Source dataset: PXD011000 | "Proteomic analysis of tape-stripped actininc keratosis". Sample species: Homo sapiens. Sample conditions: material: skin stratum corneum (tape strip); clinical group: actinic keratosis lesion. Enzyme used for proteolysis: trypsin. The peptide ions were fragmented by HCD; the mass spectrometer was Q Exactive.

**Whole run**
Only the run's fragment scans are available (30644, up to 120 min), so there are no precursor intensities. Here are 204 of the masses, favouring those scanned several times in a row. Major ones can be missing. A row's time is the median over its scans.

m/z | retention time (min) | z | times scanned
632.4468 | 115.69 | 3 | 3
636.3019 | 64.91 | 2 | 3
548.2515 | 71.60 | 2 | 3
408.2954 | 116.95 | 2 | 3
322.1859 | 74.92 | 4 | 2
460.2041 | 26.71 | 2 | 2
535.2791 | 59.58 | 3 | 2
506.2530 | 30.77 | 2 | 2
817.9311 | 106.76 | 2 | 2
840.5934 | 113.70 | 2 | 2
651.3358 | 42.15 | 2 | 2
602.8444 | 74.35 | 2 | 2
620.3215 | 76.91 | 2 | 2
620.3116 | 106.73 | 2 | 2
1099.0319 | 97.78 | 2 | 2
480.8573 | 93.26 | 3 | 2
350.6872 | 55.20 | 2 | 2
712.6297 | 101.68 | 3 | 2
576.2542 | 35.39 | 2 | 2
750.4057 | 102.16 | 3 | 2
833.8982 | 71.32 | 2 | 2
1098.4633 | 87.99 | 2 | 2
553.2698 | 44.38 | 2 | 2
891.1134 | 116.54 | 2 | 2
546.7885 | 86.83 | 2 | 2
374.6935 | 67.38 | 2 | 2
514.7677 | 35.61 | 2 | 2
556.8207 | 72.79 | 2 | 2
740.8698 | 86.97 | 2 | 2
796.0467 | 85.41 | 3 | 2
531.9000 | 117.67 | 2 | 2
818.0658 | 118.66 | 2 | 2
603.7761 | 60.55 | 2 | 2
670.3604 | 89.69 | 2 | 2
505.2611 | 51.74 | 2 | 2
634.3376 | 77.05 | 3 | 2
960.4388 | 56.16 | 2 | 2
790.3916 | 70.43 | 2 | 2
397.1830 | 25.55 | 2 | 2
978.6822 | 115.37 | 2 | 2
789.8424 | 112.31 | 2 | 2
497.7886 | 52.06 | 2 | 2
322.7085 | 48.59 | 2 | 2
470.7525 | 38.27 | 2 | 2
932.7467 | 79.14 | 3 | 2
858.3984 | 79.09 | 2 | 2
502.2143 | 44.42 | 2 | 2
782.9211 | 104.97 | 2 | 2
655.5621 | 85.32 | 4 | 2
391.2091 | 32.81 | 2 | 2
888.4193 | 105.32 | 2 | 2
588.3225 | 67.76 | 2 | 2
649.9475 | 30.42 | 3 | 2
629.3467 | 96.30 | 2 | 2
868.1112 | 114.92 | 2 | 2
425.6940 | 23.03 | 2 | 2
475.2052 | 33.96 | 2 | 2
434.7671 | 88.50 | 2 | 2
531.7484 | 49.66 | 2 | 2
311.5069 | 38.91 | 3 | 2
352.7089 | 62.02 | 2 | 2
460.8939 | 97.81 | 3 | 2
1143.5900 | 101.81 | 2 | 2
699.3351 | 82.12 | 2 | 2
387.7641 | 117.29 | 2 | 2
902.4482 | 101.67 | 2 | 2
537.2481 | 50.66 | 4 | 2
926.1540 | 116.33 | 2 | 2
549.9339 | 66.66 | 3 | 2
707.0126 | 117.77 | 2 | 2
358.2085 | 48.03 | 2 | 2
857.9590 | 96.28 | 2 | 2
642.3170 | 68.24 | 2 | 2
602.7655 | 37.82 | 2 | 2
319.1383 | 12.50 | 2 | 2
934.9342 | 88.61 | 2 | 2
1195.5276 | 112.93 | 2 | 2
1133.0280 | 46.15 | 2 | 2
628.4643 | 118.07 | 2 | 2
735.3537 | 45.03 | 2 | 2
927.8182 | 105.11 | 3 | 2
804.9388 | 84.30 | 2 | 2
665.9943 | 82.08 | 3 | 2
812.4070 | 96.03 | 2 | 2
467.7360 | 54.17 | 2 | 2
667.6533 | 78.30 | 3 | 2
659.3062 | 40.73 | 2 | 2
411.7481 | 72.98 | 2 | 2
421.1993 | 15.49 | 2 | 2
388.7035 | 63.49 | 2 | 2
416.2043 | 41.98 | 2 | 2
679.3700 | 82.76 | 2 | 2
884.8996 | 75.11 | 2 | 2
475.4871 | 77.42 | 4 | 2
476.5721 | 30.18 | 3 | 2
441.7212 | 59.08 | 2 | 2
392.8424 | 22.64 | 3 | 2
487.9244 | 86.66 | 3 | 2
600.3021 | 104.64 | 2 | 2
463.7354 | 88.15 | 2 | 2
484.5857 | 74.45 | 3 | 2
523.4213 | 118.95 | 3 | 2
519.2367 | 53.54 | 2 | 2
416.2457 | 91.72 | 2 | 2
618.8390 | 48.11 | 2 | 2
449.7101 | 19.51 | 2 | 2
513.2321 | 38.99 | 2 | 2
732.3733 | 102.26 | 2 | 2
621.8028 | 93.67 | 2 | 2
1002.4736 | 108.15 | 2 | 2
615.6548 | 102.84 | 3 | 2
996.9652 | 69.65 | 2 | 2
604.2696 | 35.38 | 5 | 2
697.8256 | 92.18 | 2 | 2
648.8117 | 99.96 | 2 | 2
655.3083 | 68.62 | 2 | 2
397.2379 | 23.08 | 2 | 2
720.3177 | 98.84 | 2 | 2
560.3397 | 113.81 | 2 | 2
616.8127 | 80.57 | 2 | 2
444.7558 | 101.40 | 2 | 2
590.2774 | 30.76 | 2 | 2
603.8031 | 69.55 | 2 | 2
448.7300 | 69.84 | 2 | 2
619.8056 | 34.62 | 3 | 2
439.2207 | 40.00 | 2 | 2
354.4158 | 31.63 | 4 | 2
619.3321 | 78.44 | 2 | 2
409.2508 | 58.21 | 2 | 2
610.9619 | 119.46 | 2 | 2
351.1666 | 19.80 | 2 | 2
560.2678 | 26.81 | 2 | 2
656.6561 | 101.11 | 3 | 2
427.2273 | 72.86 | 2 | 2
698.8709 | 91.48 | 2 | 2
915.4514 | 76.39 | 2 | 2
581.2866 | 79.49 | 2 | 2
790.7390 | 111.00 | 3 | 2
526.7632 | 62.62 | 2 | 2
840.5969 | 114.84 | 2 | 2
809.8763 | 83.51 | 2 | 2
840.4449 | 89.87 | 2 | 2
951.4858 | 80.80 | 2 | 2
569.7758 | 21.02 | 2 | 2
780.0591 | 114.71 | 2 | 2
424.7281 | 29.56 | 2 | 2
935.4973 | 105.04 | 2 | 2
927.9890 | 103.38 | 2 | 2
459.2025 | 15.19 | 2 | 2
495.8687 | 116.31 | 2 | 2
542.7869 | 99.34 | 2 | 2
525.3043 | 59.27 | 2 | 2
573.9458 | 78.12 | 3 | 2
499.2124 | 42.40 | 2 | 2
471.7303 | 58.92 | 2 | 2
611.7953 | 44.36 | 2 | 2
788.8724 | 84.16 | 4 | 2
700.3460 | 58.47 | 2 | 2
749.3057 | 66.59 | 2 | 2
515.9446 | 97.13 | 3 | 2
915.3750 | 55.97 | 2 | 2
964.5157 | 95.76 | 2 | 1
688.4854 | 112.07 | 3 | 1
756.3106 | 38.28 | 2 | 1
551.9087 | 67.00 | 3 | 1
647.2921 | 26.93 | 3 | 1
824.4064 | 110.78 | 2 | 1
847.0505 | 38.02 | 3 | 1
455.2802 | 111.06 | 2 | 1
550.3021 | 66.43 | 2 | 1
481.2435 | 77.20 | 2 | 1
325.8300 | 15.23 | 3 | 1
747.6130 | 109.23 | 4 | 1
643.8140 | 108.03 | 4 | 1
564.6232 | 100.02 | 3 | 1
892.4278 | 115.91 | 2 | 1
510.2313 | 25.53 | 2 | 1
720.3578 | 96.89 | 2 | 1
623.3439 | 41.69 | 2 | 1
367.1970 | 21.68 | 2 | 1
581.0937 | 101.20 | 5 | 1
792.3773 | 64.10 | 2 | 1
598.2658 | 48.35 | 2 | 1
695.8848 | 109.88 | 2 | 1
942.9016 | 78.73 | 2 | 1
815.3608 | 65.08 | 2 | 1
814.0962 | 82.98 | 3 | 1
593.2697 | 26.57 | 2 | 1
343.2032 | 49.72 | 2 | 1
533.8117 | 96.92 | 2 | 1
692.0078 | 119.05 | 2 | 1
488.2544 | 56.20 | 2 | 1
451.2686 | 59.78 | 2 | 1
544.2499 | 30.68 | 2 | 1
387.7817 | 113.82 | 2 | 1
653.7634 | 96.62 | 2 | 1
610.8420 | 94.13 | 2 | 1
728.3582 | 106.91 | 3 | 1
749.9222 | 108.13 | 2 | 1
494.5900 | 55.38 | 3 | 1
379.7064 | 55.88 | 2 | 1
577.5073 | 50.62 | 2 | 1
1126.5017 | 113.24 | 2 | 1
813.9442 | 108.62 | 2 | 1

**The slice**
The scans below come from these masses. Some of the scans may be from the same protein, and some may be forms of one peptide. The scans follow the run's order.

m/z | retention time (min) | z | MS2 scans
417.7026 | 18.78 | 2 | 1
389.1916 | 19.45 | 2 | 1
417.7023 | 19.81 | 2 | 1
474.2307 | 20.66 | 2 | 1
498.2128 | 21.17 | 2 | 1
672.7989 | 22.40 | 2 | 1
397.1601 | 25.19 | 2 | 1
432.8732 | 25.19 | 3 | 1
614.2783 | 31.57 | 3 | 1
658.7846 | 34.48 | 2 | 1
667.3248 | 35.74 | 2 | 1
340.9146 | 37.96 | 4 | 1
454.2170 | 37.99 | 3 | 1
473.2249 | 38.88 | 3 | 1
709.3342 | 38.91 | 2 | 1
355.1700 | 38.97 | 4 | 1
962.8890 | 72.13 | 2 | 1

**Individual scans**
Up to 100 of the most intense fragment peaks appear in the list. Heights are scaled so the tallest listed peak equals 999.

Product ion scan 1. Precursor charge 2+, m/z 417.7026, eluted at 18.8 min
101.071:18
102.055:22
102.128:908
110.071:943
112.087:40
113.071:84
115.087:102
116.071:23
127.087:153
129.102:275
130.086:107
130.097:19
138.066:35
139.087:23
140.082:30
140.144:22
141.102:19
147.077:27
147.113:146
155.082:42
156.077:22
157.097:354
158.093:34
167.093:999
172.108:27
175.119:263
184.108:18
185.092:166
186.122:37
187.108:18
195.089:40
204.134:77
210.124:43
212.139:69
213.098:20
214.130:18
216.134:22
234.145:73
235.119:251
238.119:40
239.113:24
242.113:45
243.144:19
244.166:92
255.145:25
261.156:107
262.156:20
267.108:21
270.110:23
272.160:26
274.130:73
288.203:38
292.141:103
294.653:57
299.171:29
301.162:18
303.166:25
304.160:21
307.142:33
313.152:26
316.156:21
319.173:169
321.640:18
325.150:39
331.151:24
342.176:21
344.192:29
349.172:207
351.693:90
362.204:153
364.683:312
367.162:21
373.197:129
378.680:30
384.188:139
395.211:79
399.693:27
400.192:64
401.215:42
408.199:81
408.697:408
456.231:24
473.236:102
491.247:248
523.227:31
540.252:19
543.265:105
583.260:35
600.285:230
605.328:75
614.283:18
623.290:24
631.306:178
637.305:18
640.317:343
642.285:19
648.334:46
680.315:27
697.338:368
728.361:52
Plausible peptides:
- HPGSSH[Carbamidomethyl]R (prob. 55%)
- something else (prob. 45%)
Source protein: Filaggrin (FLG, P20930), if the peptide is right
Annotated peaks: {"imm(H)": 110.071, "parent-18^2+": 408.697, "y6": 697.338, "y1": 175.119, "b2": 235.119, "y5": 600.285, "y6^2+": 349.172, "y4": 543.265, "b3": 292.141, "b3-18": 274.130, "internal-PGS": 242.113, "imm(R-17)": 112.087, "y5-17": 583.260, "y1-17": 158.093, "internal-PGSSH[Carbamidomethyl]": 523.227, "y6-17": 680.315, "y3": 456.231, "b6-18^2+": 321.640}

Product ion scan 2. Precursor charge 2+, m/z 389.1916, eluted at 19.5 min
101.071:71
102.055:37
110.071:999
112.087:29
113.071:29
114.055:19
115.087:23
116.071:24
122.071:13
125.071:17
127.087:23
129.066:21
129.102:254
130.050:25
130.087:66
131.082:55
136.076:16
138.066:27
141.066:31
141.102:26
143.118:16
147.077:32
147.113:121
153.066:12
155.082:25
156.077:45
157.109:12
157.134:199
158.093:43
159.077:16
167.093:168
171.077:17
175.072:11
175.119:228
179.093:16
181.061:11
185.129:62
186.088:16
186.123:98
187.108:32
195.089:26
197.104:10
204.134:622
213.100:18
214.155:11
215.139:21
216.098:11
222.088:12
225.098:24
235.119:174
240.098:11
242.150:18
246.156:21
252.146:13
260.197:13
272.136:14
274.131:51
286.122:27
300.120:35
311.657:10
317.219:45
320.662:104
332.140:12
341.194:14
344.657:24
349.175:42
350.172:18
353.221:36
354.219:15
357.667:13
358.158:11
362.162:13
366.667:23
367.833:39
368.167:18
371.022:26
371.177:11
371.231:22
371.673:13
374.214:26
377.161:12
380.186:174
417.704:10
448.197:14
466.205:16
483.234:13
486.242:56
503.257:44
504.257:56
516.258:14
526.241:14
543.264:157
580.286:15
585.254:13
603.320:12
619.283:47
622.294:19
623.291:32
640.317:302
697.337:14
Plausible peptides:
- HPGSSHR (prob. 98%)
Source protein: Filaggrin (FLG, P20930)
Annotated peaks: {"imm(H)": 110.071, "y6": 640.317, "y1": 175.119, "b2": 235.119, "parent-18^2+": 380.186, "y5": 543.264, "y6^2+": 320.662, "y4": 486.242, "b3-18": 274.131, "y1-17": 158.093, "internal-SS-28": 147.077, "y6-17": 623.291, "imm(R-17)": 112.087, "internal-PG": 155.082, "internal-SH": 225.098, "internal-PG-28": 127.087, "b5": 466.205, "b5-18": 448.197, "y5-17": 526.241, "y5^2+": 272.136, "b6-18": 585.254, "y1-18": 157.109, "internal-SS": 175.072, "y6-18^2+": 311.657, "internal-SH-28": 197.104}

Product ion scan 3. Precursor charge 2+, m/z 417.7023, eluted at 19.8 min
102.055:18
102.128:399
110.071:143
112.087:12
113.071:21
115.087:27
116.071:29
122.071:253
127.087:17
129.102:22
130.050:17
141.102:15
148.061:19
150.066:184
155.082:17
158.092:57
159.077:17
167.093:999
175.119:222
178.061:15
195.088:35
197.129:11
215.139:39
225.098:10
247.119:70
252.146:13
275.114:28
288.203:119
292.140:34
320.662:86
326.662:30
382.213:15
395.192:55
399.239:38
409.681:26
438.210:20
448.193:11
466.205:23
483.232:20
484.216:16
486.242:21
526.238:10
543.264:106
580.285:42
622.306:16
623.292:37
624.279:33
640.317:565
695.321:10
Compared with scan 2, this peptide measures about 57.02 Da heavier. Recurring here: scan 2's y1, y4, y5, y6 and y6^2+. Shifted by that mass: that scan's b2 to 292.140.
Plausible peptides:
- [Carbamidomethyl]-HPGSSHR (prob. 50%)
- H[Carbamidomethyl]PGSSHR (prob. 40%)
The site of the modification is ambiguous.
Source protein: Filaggrin (FLG, P20930)
Annotated peaks, taking the likeliest candidate: {"a1": 167.093, "y6": 640.317, "y1": 175.119, "imm(H)": 110.071, "y5": 543.264, "y6^2+": 320.662, "y1-17": 158.092, "y6-17": 623.292, "b1": 195.088, "b2": 292.140, "internal-PGSSH": 466.205, "y4": 486.242, "internal-PG-28": 127.087, "internal-PG": 155.082, "y6-18": 622.306, "imm(R-17)": 112.087, "y5-17": 526.238, "internal-SH": 225.098}

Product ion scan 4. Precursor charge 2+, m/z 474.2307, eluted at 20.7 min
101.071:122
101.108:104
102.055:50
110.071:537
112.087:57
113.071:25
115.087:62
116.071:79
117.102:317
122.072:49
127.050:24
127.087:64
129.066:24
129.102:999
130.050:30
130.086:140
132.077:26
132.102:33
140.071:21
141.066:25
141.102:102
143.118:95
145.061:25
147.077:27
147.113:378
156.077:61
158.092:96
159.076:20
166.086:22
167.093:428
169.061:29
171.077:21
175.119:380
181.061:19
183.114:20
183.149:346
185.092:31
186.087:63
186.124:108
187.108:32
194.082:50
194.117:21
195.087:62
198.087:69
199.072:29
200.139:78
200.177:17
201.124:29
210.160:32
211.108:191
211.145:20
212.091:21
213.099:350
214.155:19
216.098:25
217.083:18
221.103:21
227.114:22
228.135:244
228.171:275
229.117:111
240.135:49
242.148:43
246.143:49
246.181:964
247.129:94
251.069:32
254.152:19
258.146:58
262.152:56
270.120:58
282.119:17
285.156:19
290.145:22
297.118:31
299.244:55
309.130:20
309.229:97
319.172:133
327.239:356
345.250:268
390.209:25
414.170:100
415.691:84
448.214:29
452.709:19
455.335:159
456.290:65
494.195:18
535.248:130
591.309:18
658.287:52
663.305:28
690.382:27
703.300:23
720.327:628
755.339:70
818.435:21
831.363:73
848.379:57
Plausible peptides:
- VQGQSEGSR (prob. 99%)
Source protein: Filaggrin (FLG, P20930)
Annotated peaks: {"y7": 720.327, "y1": 175.119, "b2": 228.135, "b2-17": 211.108, "y3": 319.172, "y5": 535.248, "imm(Q)": 101.071, "y1-17": 158.092, "y8-18^2+": 415.691, "a2": 200.139, "y8-17": 831.363, "b8-18": 755.339, "imm(R-17)": 112.087, "y8": 848.379, "y2": 262.152, "imm(E)": 102.055, "y4": 448.214, "y6": 663.305, "y4-17^2+": 216.098, "y7-17": 703.300, "b3": 285.156}

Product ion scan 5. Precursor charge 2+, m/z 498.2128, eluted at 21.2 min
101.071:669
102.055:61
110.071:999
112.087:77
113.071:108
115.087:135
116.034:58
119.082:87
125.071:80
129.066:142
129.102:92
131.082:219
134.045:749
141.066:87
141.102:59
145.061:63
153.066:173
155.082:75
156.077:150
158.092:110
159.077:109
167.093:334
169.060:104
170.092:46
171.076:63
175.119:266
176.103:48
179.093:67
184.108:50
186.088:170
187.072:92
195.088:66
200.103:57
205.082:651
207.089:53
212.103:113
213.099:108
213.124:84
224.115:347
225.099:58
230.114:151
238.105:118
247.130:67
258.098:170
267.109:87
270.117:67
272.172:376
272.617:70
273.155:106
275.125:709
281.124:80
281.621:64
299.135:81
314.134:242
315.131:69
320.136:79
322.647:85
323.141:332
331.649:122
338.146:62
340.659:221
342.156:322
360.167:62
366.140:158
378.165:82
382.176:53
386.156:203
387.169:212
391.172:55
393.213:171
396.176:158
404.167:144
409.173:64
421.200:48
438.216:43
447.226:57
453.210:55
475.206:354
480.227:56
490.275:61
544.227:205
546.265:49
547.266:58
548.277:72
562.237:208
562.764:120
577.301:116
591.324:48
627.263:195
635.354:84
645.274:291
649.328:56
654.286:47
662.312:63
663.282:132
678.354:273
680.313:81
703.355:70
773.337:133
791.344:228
Plausible peptides:
- HHEASTQAD (prob. 99%)
Source protein: Filaggrin (FLG, P20930)
Annotated peaks: {"imm(H)": 110.071, "y1": 134.045, "b2": 275.125, "imm(Q)": 101.071, "y2": 205.082, "b4": 475.206, "b6-18^2+": 323.141, "b6-18": 645.274, "b7": 791.344, "internal-AS-28": 131.082, "b7-18^2+": 387.169, "b5": 562.237, "b5-18": 544.227, "b3-18": 386.156, "b7^2+": 396.176, "internal-TQ": 230.114, "b3": 404.167, "b7-18": 773.337, "b6": 663.282, "b4^2+": 238.105, "internal-TQ-18": 212.103, "internal-AS": 159.077, "y2-18": 187.072, "internal-HE": 267.109, "internal-AS-18": 141.066, "internal-HEA-18": 320.136, "b5-18^2+": 272.617, "y3-18": 315.131, "a2": 247.130, "b5^2+": 281.621, "internal-HEA": 338.146, "imm(E)": 102.055, "y1-18": 116.034, "internal-QA": 200.103}

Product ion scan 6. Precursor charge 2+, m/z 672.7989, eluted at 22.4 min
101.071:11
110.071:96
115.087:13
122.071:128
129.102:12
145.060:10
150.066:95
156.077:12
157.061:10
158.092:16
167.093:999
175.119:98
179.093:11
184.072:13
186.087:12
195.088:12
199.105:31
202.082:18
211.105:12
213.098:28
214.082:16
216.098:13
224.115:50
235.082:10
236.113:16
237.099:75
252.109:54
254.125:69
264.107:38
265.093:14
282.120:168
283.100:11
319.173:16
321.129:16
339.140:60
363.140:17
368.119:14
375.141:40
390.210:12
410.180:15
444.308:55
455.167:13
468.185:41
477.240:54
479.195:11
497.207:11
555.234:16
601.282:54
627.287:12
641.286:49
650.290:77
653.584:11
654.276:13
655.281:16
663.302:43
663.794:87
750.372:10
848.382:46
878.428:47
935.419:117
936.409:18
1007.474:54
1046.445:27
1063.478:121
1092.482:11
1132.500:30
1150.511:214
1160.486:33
Plausible peptides:
- H[Carbamidomethyl]SQSGQGESAGSR (prob. 50%)
- [Carbamidomethyl]-HSQSGQGESAGSR (prob. 40%)
The site of the modification is ambiguous.
Source protein: Filaggrin (FLG, P20930)
Annotated peaks, taking the likeliest candidate: {"a1": 167.093, "y12": 1150.511, "b2": 282.120, "y11": 1063.478, "y10": 935.419, "y1": 175.119, "imm(H)": 110.071, "parent-18^2+": 663.794, "a2": 254.125, "y5": 477.240, "y9": 848.382, "y7": 663.302, "b2-18": 264.107, "y12-18": 1132.500, "y11-17": 1046.445, "y1-17": 158.092, "y3": 319.173, "b3": 410.180, "internal-SQ": 216.098, "y4": 390.210, "internal-GQ": 186.087, "b4-18": 479.195, "imm(Q)": 101.071, "b4": 497.207, "internal-SG": 145.060}

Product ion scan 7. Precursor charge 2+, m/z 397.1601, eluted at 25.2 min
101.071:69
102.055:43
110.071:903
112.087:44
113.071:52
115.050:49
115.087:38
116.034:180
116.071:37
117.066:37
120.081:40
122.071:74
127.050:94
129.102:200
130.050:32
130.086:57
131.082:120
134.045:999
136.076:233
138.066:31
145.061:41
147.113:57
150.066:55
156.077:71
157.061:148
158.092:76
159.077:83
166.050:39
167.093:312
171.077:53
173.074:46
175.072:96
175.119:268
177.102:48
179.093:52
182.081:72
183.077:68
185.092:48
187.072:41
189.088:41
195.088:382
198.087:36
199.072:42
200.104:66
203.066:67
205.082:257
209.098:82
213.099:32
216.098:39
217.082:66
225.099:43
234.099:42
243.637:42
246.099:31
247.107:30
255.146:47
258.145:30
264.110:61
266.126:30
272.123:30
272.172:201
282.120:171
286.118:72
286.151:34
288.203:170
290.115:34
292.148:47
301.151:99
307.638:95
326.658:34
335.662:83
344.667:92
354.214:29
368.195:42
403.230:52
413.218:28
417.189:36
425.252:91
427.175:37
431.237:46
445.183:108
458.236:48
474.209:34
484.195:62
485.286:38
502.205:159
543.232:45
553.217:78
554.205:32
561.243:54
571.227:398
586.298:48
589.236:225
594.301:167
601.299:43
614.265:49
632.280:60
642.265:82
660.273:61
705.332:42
Plausible peptides:
- HGSYGSAD (prob. 99%)
Source protein: Filaggrin (FLG, P20930)
Annotated peaks: {"y1": 134.045, "imm(H)": 110.071, "b6-18": 571.227, "b2": 195.088, "a2": 167.093, "y2": 205.082, "imm(Y)": 136.076, "b6": 589.236, "y1-18": 116.034, "b3": 282.120, "b5": 502.205, "internal-SA-28": 131.082, "b4": 445.183, "internal-GS-18": 127.050, "internal-SA": 159.077, "b7-18": 642.265, "b6-18^2+": 286.118, "b5-18": 484.195, "b3-18": 264.110, "b7": 660.273, "a7": 632.280, "a6": 561.243, "y2-18": 187.072, "internal-GS": 145.061, "internal-GSA": 216.098, "internal-GS-28": 117.066, "b4-18": 427.175, "a4": 417.189, "internal-GSA-18": 198.087, "a5": 474.209}

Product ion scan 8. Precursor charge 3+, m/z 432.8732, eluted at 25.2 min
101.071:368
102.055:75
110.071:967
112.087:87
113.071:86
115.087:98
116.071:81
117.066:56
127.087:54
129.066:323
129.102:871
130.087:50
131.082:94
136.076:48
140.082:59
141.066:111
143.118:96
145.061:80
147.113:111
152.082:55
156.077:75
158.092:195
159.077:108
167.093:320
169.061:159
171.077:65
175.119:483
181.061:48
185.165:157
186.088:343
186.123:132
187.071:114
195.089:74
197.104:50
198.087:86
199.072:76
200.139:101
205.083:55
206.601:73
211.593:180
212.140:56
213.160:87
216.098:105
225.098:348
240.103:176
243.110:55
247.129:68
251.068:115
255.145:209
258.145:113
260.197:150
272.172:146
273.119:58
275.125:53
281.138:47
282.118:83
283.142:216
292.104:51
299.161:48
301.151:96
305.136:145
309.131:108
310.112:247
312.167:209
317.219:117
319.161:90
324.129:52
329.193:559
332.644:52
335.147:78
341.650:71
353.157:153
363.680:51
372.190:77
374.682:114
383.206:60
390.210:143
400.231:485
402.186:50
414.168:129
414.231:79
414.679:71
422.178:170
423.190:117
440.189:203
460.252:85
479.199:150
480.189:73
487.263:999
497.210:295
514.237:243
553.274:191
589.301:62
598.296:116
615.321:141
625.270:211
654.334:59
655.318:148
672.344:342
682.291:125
Plausible peptides:
- HSQSGQGQSAGPR (prob. 99%)
Source protein: Filaggrin (FLG, P20930)
Annotated peaks: {"y5": 487.263, "imm(H)": 110.071, "y3": 329.193, "y4": 400.231, "y1": 175.119, "imm(Q)": 101.071, "b2": 225.098, "internal-GQ": 186.088, "y7": 672.344, "internal-AG": 129.066, "b5": 497.210, "b6": 625.270, "y2-17": 255.145, "y3-17": 312.167, "b4": 440.189, "y1-17": 158.092, "b4-18^2+": 211.593, "b5-18^2+": 240.103, "b4-18": 422.178, "b3": 353.157, "b5-18": 479.199, "y7-17": 655.318, "y2": 272.172, "y6": 615.321, "b7": 682.291, "y6-17": 598.296, "internal-SA-18": 141.066, "internal-SA": 159.077, "internal-SQ": 216.098, "internal-SA-28": 131.082, "imm(R-17)": 112.087, "internal-SQ-18": 198.087, "internal-SG": 145.061, "b3-18": 335.147, "b5-17": 480.189, "b7^2+": 341.650, "y4-17": 383.206, "y7-18": 654.334, "internal-QSG": 273.119, "internal-SG-28": 117.066, "internal-GQG": 243.110, "b7-18^2+": 332.644, "a2": 197.104, "y6-18^2+": 299.161}

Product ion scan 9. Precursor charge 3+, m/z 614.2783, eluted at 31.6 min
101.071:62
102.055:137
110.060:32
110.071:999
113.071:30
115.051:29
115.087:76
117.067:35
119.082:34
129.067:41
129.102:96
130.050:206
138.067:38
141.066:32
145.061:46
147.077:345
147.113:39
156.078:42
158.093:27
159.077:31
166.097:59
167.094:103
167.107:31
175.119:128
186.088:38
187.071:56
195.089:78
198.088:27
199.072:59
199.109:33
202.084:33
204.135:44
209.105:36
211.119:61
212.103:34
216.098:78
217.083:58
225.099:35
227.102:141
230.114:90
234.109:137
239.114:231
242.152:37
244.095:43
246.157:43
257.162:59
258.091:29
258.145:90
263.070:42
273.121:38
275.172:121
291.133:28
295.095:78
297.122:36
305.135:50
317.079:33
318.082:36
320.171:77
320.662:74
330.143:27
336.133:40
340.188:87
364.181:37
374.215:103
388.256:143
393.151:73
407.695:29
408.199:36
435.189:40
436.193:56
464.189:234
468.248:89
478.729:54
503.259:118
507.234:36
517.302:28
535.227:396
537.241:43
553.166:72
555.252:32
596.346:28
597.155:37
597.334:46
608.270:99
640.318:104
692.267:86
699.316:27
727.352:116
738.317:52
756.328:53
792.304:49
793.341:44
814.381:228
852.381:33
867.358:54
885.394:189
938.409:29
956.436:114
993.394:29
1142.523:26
Plausible peptides:
- HTQTSSGGQ[Deamidated]AASSHEQAR (prob. 99%)
Source protein: Filaggrin (FLG, P20930)
Annotated peaks: {"imm(H)": 110.071, "b2": 239.114, "y7": 814.381, "imm(E)": 102.055, "y1": 175.119, "y4": 503.259, "y6": 727.352, "y5": 640.318, "y3": 374.215, "parent-18^3+": 608.270, "internal-AAS": 230.114, "y5^2+": 320.662, "imm(Q)": 101.071, "a2": 211.119, "b9-18": 867.358, "y9^2+": 478.729, "b8": 756.328, "b8-18": 738.317, "y16-17^2+": 793.341, "b5-18": 537.241, "internal-GGQ[Deamidated]": 244.095, "y2": 246.157, "y6^2+": 364.181, "internal-AAS-18": 212.103, "y17^2+": 852.381, "internal-SGG": 202.084, "b5": 555.252, "y7^2+": 407.695, "y1-17": 158.093, "y11": 1142.523}

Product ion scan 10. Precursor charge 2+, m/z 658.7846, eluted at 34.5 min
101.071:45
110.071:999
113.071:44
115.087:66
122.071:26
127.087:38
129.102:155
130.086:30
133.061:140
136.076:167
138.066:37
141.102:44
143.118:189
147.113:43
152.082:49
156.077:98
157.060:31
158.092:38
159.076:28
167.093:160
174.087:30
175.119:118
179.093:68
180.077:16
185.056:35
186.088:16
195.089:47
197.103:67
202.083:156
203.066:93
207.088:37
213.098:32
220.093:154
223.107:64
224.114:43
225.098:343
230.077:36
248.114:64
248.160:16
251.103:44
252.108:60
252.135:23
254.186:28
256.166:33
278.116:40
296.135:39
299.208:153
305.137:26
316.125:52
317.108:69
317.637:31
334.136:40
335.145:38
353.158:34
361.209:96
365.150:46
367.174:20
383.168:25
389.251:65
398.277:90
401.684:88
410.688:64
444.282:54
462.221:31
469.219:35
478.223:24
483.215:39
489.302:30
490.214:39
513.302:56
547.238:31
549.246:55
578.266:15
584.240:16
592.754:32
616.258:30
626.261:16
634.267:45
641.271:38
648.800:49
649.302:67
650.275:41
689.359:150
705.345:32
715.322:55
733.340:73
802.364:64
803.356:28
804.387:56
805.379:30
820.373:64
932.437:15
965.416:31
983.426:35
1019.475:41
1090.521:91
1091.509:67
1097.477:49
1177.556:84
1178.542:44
Plausible peptides:
- HSQHGSVSYNSN (prob. 99%)
Source protein: Filaggrin (FLG, P20930)
Annotated peaks: {"imm(H)": 110.071, "b2": 225.098, "imm(Y)": 136.076, "internal-HG-28": 167.093, "y2-18": 202.083, "y2": 220.093, "y1": 133.061, "y2-17": 203.066, "b8-18^2+": 401.684, "b7": 733.340, "y3-17": 317.108, "a2": 197.103, "internal-SY-28": 223.107, "b8": 820.373, "b8^2+": 410.688, "b8-18": 802.364, "b10^2+": 549.246, "b7-18": 715.322, "y3-18": 316.125, "b10": 1097.477, "internal-HG": 195.089, "b6": 634.267, "imm(Q)": 101.071, "internal-SY": 251.103, "parent-17^2+": 650.275, "y3": 334.136, "internal-YN": 278.116, "b9-18^2+": 483.215, "b4": 490.214, "b3-18": 335.145, "b2-18": 207.088, "b9": 983.426, "b3": 353.158, "a7": 705.345, "b11^2+": 592.754, "b9-18": 965.416, "b5": 547.238, "a4": 462.221, "b6^2+": 317.637, "b6-18": 616.258, "b8-17": 803.356, "b7^2+": 367.174, "y5": 584.240}

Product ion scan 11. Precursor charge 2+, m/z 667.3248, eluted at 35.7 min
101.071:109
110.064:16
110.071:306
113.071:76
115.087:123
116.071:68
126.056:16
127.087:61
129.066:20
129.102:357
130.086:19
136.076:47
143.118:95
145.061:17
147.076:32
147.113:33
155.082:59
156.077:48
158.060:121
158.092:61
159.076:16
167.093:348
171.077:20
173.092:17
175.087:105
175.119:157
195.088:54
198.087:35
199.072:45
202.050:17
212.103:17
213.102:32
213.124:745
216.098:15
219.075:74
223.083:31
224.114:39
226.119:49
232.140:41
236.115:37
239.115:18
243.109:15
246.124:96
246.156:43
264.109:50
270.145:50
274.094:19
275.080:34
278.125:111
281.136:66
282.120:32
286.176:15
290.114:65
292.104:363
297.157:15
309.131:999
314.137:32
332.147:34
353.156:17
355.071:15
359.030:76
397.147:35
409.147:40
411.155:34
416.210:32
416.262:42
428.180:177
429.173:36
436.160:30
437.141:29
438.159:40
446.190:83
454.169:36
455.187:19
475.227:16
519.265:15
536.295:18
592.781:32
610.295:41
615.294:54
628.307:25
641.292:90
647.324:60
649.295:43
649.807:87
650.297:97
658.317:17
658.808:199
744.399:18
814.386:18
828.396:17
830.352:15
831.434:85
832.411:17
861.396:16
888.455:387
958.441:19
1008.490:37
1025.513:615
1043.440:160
Plausible peptides:
- NH[Carbamidomethyl]HGSAQEQLR (prob. 65%)
- something else (prob. 35%)
Source protein: Filaggrin (FLG, P20930), if the peptide is right
Annotated peaks: {"b2": 309.131, "y9": 1025.513, "y8": 888.455, "b2-17": 292.104, "internal-HG-28": 167.093, "imm(H)": 110.071, "parent-17^2+": 658.808, "b3-18": 428.180, "y1": 175.119, "imm(Q)": 101.071, "y7": 831.434, "b3": 446.190, "a2": 281.136, "y1-17": 158.092, "internal-HG": 195.088, "internal-HGS-18": 264.109, "y3": 416.262, "y10^2+": 610.295, "y9-17": 1008.490, "internal-GSA-18": 198.087, "internal-H[Carbamidomethyl]H": 332.147, "internal-HGS": 282.120, "y6": 744.399, "internal-HGSA": 353.156, "parent-18^2+": 658.317, "internal-GS": 145.061, "internal-SA": 159.076, "internal-GSA": 216.098}

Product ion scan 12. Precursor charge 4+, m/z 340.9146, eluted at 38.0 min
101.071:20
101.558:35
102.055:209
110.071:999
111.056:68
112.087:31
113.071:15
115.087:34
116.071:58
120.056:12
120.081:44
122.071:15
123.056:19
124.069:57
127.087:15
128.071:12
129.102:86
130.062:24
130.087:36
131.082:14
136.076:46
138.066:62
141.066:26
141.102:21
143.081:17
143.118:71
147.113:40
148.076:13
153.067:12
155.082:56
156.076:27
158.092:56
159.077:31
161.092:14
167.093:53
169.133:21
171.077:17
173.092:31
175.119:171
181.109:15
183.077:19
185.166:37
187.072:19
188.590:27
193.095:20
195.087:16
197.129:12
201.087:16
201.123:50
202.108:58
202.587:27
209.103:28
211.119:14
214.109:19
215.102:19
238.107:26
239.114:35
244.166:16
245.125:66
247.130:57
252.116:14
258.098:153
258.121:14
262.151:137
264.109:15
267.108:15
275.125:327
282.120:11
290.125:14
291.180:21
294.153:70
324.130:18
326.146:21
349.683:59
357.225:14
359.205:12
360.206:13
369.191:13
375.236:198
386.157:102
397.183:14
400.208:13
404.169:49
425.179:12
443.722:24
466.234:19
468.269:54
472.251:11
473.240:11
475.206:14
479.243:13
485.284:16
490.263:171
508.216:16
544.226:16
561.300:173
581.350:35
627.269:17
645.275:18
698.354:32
Plausible peptides:
- HHEASTHADISR (prob. 99%)
Source protein: Filaggrin (FLG, P20930)
Annotated peaks: {"imm(H)": 110.071, "b2": 275.125, "imm(E)": 102.055, "y3": 375.236, "y5": 561.300, "y1": 175.119, "y4": 490.263, "y2": 262.151, "b3-18": 386.157, "y2-17": 245.125, "b2^2+": 138.066, "y6^2+": 349.683, "a2": 247.130, "y1-17": 158.092, "internal-IS": 201.123, "b3": 404.169, "internal-TH": 239.114, "y6": 698.354, "internal-AS": 159.077, "internal-EA-28": 173.092, "imm(R-17)": 112.087, "internal-HA": 209.103, "b3^2+": 202.587, "internal-AS-18": 141.066, "b4^2+": 238.107, "y8^2+": 443.722, "internal-STH": 326.146, "internal-EA-18": 183.077, "internal-AD": 187.072, "internal-HAD": 324.130, "b6-18": 645.275, "b5-18": 544.226, "internal-EA": 201.087, "internal-HA-28": 181.109, "internal-HE": 267.108, "b4": 475.206, "internal-ASTH": 397.183, "y3-18": 357.225, "internal-TH-28": 211.119, "internal-AS-28": 131.082, "y7^2+": 400.208, "y9^2+": 479.243, "internal-HEAS": 425.179, "y4-17": 473.240, "y4-18": 472.251}

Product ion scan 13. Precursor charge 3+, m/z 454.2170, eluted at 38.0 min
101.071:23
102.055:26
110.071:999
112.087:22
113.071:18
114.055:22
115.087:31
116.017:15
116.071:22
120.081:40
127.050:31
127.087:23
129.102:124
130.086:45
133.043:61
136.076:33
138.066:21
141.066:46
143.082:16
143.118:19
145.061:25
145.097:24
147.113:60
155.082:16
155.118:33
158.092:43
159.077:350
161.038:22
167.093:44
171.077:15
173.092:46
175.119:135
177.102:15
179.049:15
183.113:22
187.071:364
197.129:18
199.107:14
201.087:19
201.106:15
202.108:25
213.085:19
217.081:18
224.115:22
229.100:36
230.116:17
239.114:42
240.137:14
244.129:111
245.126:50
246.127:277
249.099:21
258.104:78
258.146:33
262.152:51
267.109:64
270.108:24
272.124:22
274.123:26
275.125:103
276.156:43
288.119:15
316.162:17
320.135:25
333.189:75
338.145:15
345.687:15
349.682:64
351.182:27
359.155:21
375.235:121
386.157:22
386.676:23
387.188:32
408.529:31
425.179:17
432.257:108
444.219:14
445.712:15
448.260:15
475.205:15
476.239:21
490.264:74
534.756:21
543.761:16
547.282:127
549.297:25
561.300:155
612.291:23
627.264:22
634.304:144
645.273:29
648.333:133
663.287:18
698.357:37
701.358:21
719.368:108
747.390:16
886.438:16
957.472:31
Same neutral mass as scan 12, in a different charge state and at about the same time. Shared peaks include scan 12's b4, y1, y2, y3, y4, y5, y6 and y6^2+.
Plausible peptides:
- HHEASTHADISR (prob. 99%)
Source protein: Filaggrin (FLG, P20930)
Annotated peaks: {"imm(H)": 110.071, "y5": 561.300, "y1": 175.119, "y3": 375.235, "b2": 275.125, "y4": 490.264, "y6^2+": 349.682, "y2": 262.152, "y2-17": 245.126, "y1-17": 158.092, "y6": 698.357, "b4-18^2+": 229.100, "internal-ADIS": 387.188, "y9": 957.472, "y11^3+": 408.529, "b6-18": 645.273, "imm(E)": 102.055, "internal-HEA-18": 320.135, "internal-EAS-18": 270.108, "y11^2+": 612.291, "b3-18": 386.157, "imm(R-17)": 112.087, "b2^2+": 138.066, "y10-18^2+": 534.756, "b6": 663.287, "internal-HEAS": 425.179, "y8": 886.438, "y10^2+": 543.761, "b4": 475.205, "internal-HEA": 338.145, "internal-EAS": 288.119}

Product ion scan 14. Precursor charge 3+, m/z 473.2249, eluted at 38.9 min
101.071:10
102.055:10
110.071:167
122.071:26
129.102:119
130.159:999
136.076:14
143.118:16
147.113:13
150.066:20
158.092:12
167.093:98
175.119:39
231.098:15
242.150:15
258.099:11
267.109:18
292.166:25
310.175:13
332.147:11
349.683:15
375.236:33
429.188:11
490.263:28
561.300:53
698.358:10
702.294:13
Plausible peptides:
- [Carbamidomethyl]-HHEASTHADISR (prob. 50%)
- HH[Carbamidomethyl]EASTHADISR (prob. 15%)
- H[Carbamidomethyl]HEASTHADISR (prob. 10%)
- something else (prob. 25%)
The site of the modification is ambiguous.
Source protein: Filaggrin (FLG, P20930), if the peptide is right
Annotated peaks, taking the likeliest candidate: {"imm(H)": 110.071, "a1": 167.093, "y5": 561.300, "y1": 175.119, "y3": 375.236, "y4": 490.263, "y6^2+": 349.683, "b3^2+": 231.098, "b6-18": 702.294, "y1-17": 158.092, "b7^2+": 429.188, "b2": 332.147, "y6": 698.358, "imm(E)": 102.055}

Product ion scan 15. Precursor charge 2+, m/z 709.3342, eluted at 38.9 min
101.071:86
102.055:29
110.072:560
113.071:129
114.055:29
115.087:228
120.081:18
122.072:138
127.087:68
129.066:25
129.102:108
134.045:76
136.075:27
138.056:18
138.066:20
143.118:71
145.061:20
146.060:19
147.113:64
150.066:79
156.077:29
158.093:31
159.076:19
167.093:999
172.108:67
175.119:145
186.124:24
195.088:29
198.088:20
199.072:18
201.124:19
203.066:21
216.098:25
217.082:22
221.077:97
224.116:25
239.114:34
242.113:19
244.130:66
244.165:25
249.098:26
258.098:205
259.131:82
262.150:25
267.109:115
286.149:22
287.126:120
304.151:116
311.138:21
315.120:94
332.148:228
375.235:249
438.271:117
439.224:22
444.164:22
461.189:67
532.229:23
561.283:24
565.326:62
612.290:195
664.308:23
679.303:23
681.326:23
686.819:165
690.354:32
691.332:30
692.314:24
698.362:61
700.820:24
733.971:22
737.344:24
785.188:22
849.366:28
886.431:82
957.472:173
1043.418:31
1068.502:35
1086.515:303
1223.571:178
Compared with scan 12, the neutral mass is about 57.02 Da heavier. Recurring here: that scan's y1, y2, y3 and y6. Moved by the same mass: scan 12's b2 to 332.148, b3 to 461.189, b4 to 532.229.
Plausible peptides:
- [Carbamidomethyl]-HHEASTHADISR (prob. 50%)
- H[Carbamidomethyl]HEASTHADISR (prob. 35%)
The site of the modification is ambiguous.
Source protein: Filaggrin (FLG, P20930)
Annotated peaks, taking the likeliest candidate: {"a1": 167.093, "imm(H)": 110.072, "y10": 1086.515, "y3": 375.235, "b2": 332.148, "y11^2+": 612.290, "y11": 1223.571, "y9": 957.472, "y1": 175.119, "a2": 304.151, "internal-HE": 267.109, "y8": 886.431, "b3": 461.189, "y6": 698.362, "y10-18": 1068.502, "internal-TH": 239.114, "y1-17": 158.093, "b9": 1043.418, "b1": 195.088, "imm(E)": 102.055, "internal-HE-18": 249.098, "y2": 262.150, "parent-17^2+": 700.820, "b4": 532.229, "y6-17": 681.326, "internal-AS": 159.076, "internal-IS": 201.124}

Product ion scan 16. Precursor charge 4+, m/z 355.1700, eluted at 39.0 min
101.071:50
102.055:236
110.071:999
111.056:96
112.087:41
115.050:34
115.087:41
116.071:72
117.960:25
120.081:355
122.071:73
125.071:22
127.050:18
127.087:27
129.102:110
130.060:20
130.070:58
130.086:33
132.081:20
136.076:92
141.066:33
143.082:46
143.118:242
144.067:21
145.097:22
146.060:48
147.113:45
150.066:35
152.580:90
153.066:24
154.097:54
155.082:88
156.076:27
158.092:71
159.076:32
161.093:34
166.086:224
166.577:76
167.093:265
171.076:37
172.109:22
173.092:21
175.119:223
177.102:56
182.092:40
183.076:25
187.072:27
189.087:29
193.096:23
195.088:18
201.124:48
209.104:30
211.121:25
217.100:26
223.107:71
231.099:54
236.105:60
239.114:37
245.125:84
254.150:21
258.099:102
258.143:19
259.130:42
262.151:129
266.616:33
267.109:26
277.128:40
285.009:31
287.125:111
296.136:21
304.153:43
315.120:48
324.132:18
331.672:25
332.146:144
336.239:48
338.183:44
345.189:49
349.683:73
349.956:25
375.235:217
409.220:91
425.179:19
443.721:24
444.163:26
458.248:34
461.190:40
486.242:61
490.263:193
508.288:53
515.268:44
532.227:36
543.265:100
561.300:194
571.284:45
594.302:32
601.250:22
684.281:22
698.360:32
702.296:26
Against scan 12, this peptide measures about 57.02 Da heavier. Shared peaks include that scan's y1, y2, y3, y4, y5, y6, y6^2+ and y8^2+. Shifted by that mass, divided by the ion's charge: scan 12's b2 to 332.146, b2^2+ to 166.577, b3 to 461.190, b3^2+ to 231.099, b4 to 532.227.
Plausible peptides:
- [Carbamidomethyl]-HHEASTHADISR (prob. 50%)
- H[Carbamidomethyl]HEASTHADISR (prob. 25%)
- HH[Carbamidomethyl]EASTHADISR (prob. 10%)
The site of the modification is ambiguous.
Source protein: Filaggrin (FLG, P20930)
Annotated peaks, taking the likeliest candidate: {"imm(H)": 110.071, "a1": 167.093, "imm(E)": 102.055, "y1": 175.119, "y3": 375.235, "y5": 561.300, "y4": 490.263, "b2": 332.146, "y2": 262.151, "y2-17": 245.125, "b2^2+": 166.577, "y6^2+": 349.683, "y1-17": 158.092, "b3^2+": 231.099, "internal-IS": 201.124, "a2": 304.153, "imm(R-17)": 112.087, "b3": 461.190, "internal-TH": 239.114, "internal-ST-18": 171.076, "b4": 532.227, "internal-ST-28": 161.093, "internal-AS-18": 141.066, "b4^2+": 266.616, "internal-AS": 159.076, "y6": 698.360, "internal-HA": 209.104, "internal-ST": 189.087, "internal-AD": 187.072, "internal-HE": 267.109, "b6-18": 702.296, "internal-TH-28": 211.121, "y8^2+": 443.721, "b5-18": 601.250, "internal-HEAS": 425.179, "internal-HAD": 324.132, "b1": 195.088}

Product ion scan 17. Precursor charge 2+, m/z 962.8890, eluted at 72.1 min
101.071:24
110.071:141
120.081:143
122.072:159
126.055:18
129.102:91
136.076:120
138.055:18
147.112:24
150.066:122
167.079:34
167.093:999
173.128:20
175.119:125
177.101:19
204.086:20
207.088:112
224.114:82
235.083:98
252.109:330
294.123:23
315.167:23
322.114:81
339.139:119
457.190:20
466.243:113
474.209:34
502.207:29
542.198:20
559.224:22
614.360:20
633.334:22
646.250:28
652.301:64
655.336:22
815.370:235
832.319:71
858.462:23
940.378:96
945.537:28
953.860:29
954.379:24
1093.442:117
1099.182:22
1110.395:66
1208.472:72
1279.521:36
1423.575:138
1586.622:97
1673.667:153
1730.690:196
Plausible peptides:
- [Carbamidomethyl]-HGSYGSADYDYGESGFR (prob. 45%)
- H[Carbamidomethyl]GSYGSADYDYGESGFR (prob. 45%)
The site of the modification is ambiguous.
Source protein: Filaggrin (FLG, P20930)
Annotated peaks, taking the likeliest candidate: {"a1": 167.093, "b2": 252.109, "y7": 815.370, "y16": 1730.690, "y15": 1673.667, "imm(F)": 120.081, "imm(H)": 110.071, "y13": 1423.575, "y1": 175.119, "imm(Y)": 136.076, "b3": 339.139, "y9": 1093.442, "y4": 466.243, "y14": 1586.622, "a2": 224.114, "y10": 1208.472, "b8": 832.319, "b10": 1110.395, "y6": 652.301, "y11": 1279.521, "a4": 474.209, "b4": 502.207, "b6": 646.250, "parent-17^2+": 954.379, "b5": 559.224, "y8-17^2+": 457.190}

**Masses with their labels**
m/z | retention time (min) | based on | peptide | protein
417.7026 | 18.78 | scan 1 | HPGSSH[Carbamidomethyl]R (uncertain) | FLG, if the peptide is right
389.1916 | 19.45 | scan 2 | HPGSSHR | FLG
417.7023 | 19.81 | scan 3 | [Carbamidomethyl]-HPGSSHR (site uncertain) | FLG
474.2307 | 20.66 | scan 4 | VQGQSEGSR | FLG
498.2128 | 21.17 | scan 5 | HHEASTQAD | FLG
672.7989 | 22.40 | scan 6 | H[Carbamidomethyl]SQSGQGESAGSR (site uncertain) | FLG
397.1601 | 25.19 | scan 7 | HGSYGSAD | FLG
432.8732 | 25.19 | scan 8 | HSQSGQGQSAGPR | FLG
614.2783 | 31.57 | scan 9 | HTQTSSGGQ[Deamidated]AASSHEQAR | FLG
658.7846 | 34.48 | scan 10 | HSQHGSVSYNSN | FLG
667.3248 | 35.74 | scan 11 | NH[Carbamidomethyl]HGSAQEQLR (uncertain) | FLG, if the peptide is right
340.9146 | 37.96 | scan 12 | HHEASTHADISR | FLG
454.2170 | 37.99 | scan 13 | HHEASTHADISR | FLG
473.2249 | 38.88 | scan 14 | [Carbamidomethyl]-HHEASTHADISR (only a guess) | FLG, if the peptide is right
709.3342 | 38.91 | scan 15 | [Carbamidomethyl]-HHEASTHADISR (site uncertain) | FLG
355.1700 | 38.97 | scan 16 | [Carbamidomethyl]-HHEASTHADISR (site uncertain) | FLG
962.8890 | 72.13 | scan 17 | [Carbamidomethyl]-HGSYGSADYDYGESGFR (site uncertain) | FLG

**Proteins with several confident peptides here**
- Scans 2, 3, 4, 5, 6, 7, 8, 9, 10, 12, 13, 15, 16 and 17: 10 peptides of Filaggrin (FLG, P20930). These scans cover residues 2630-2647, 2858-2869, 2874-2882, 3506-3514, 3518-3530, 3842-3854, 3901-3907 and 3976-4004 of its 4061 residues. Scans 1, 11 and 14 may belong here too.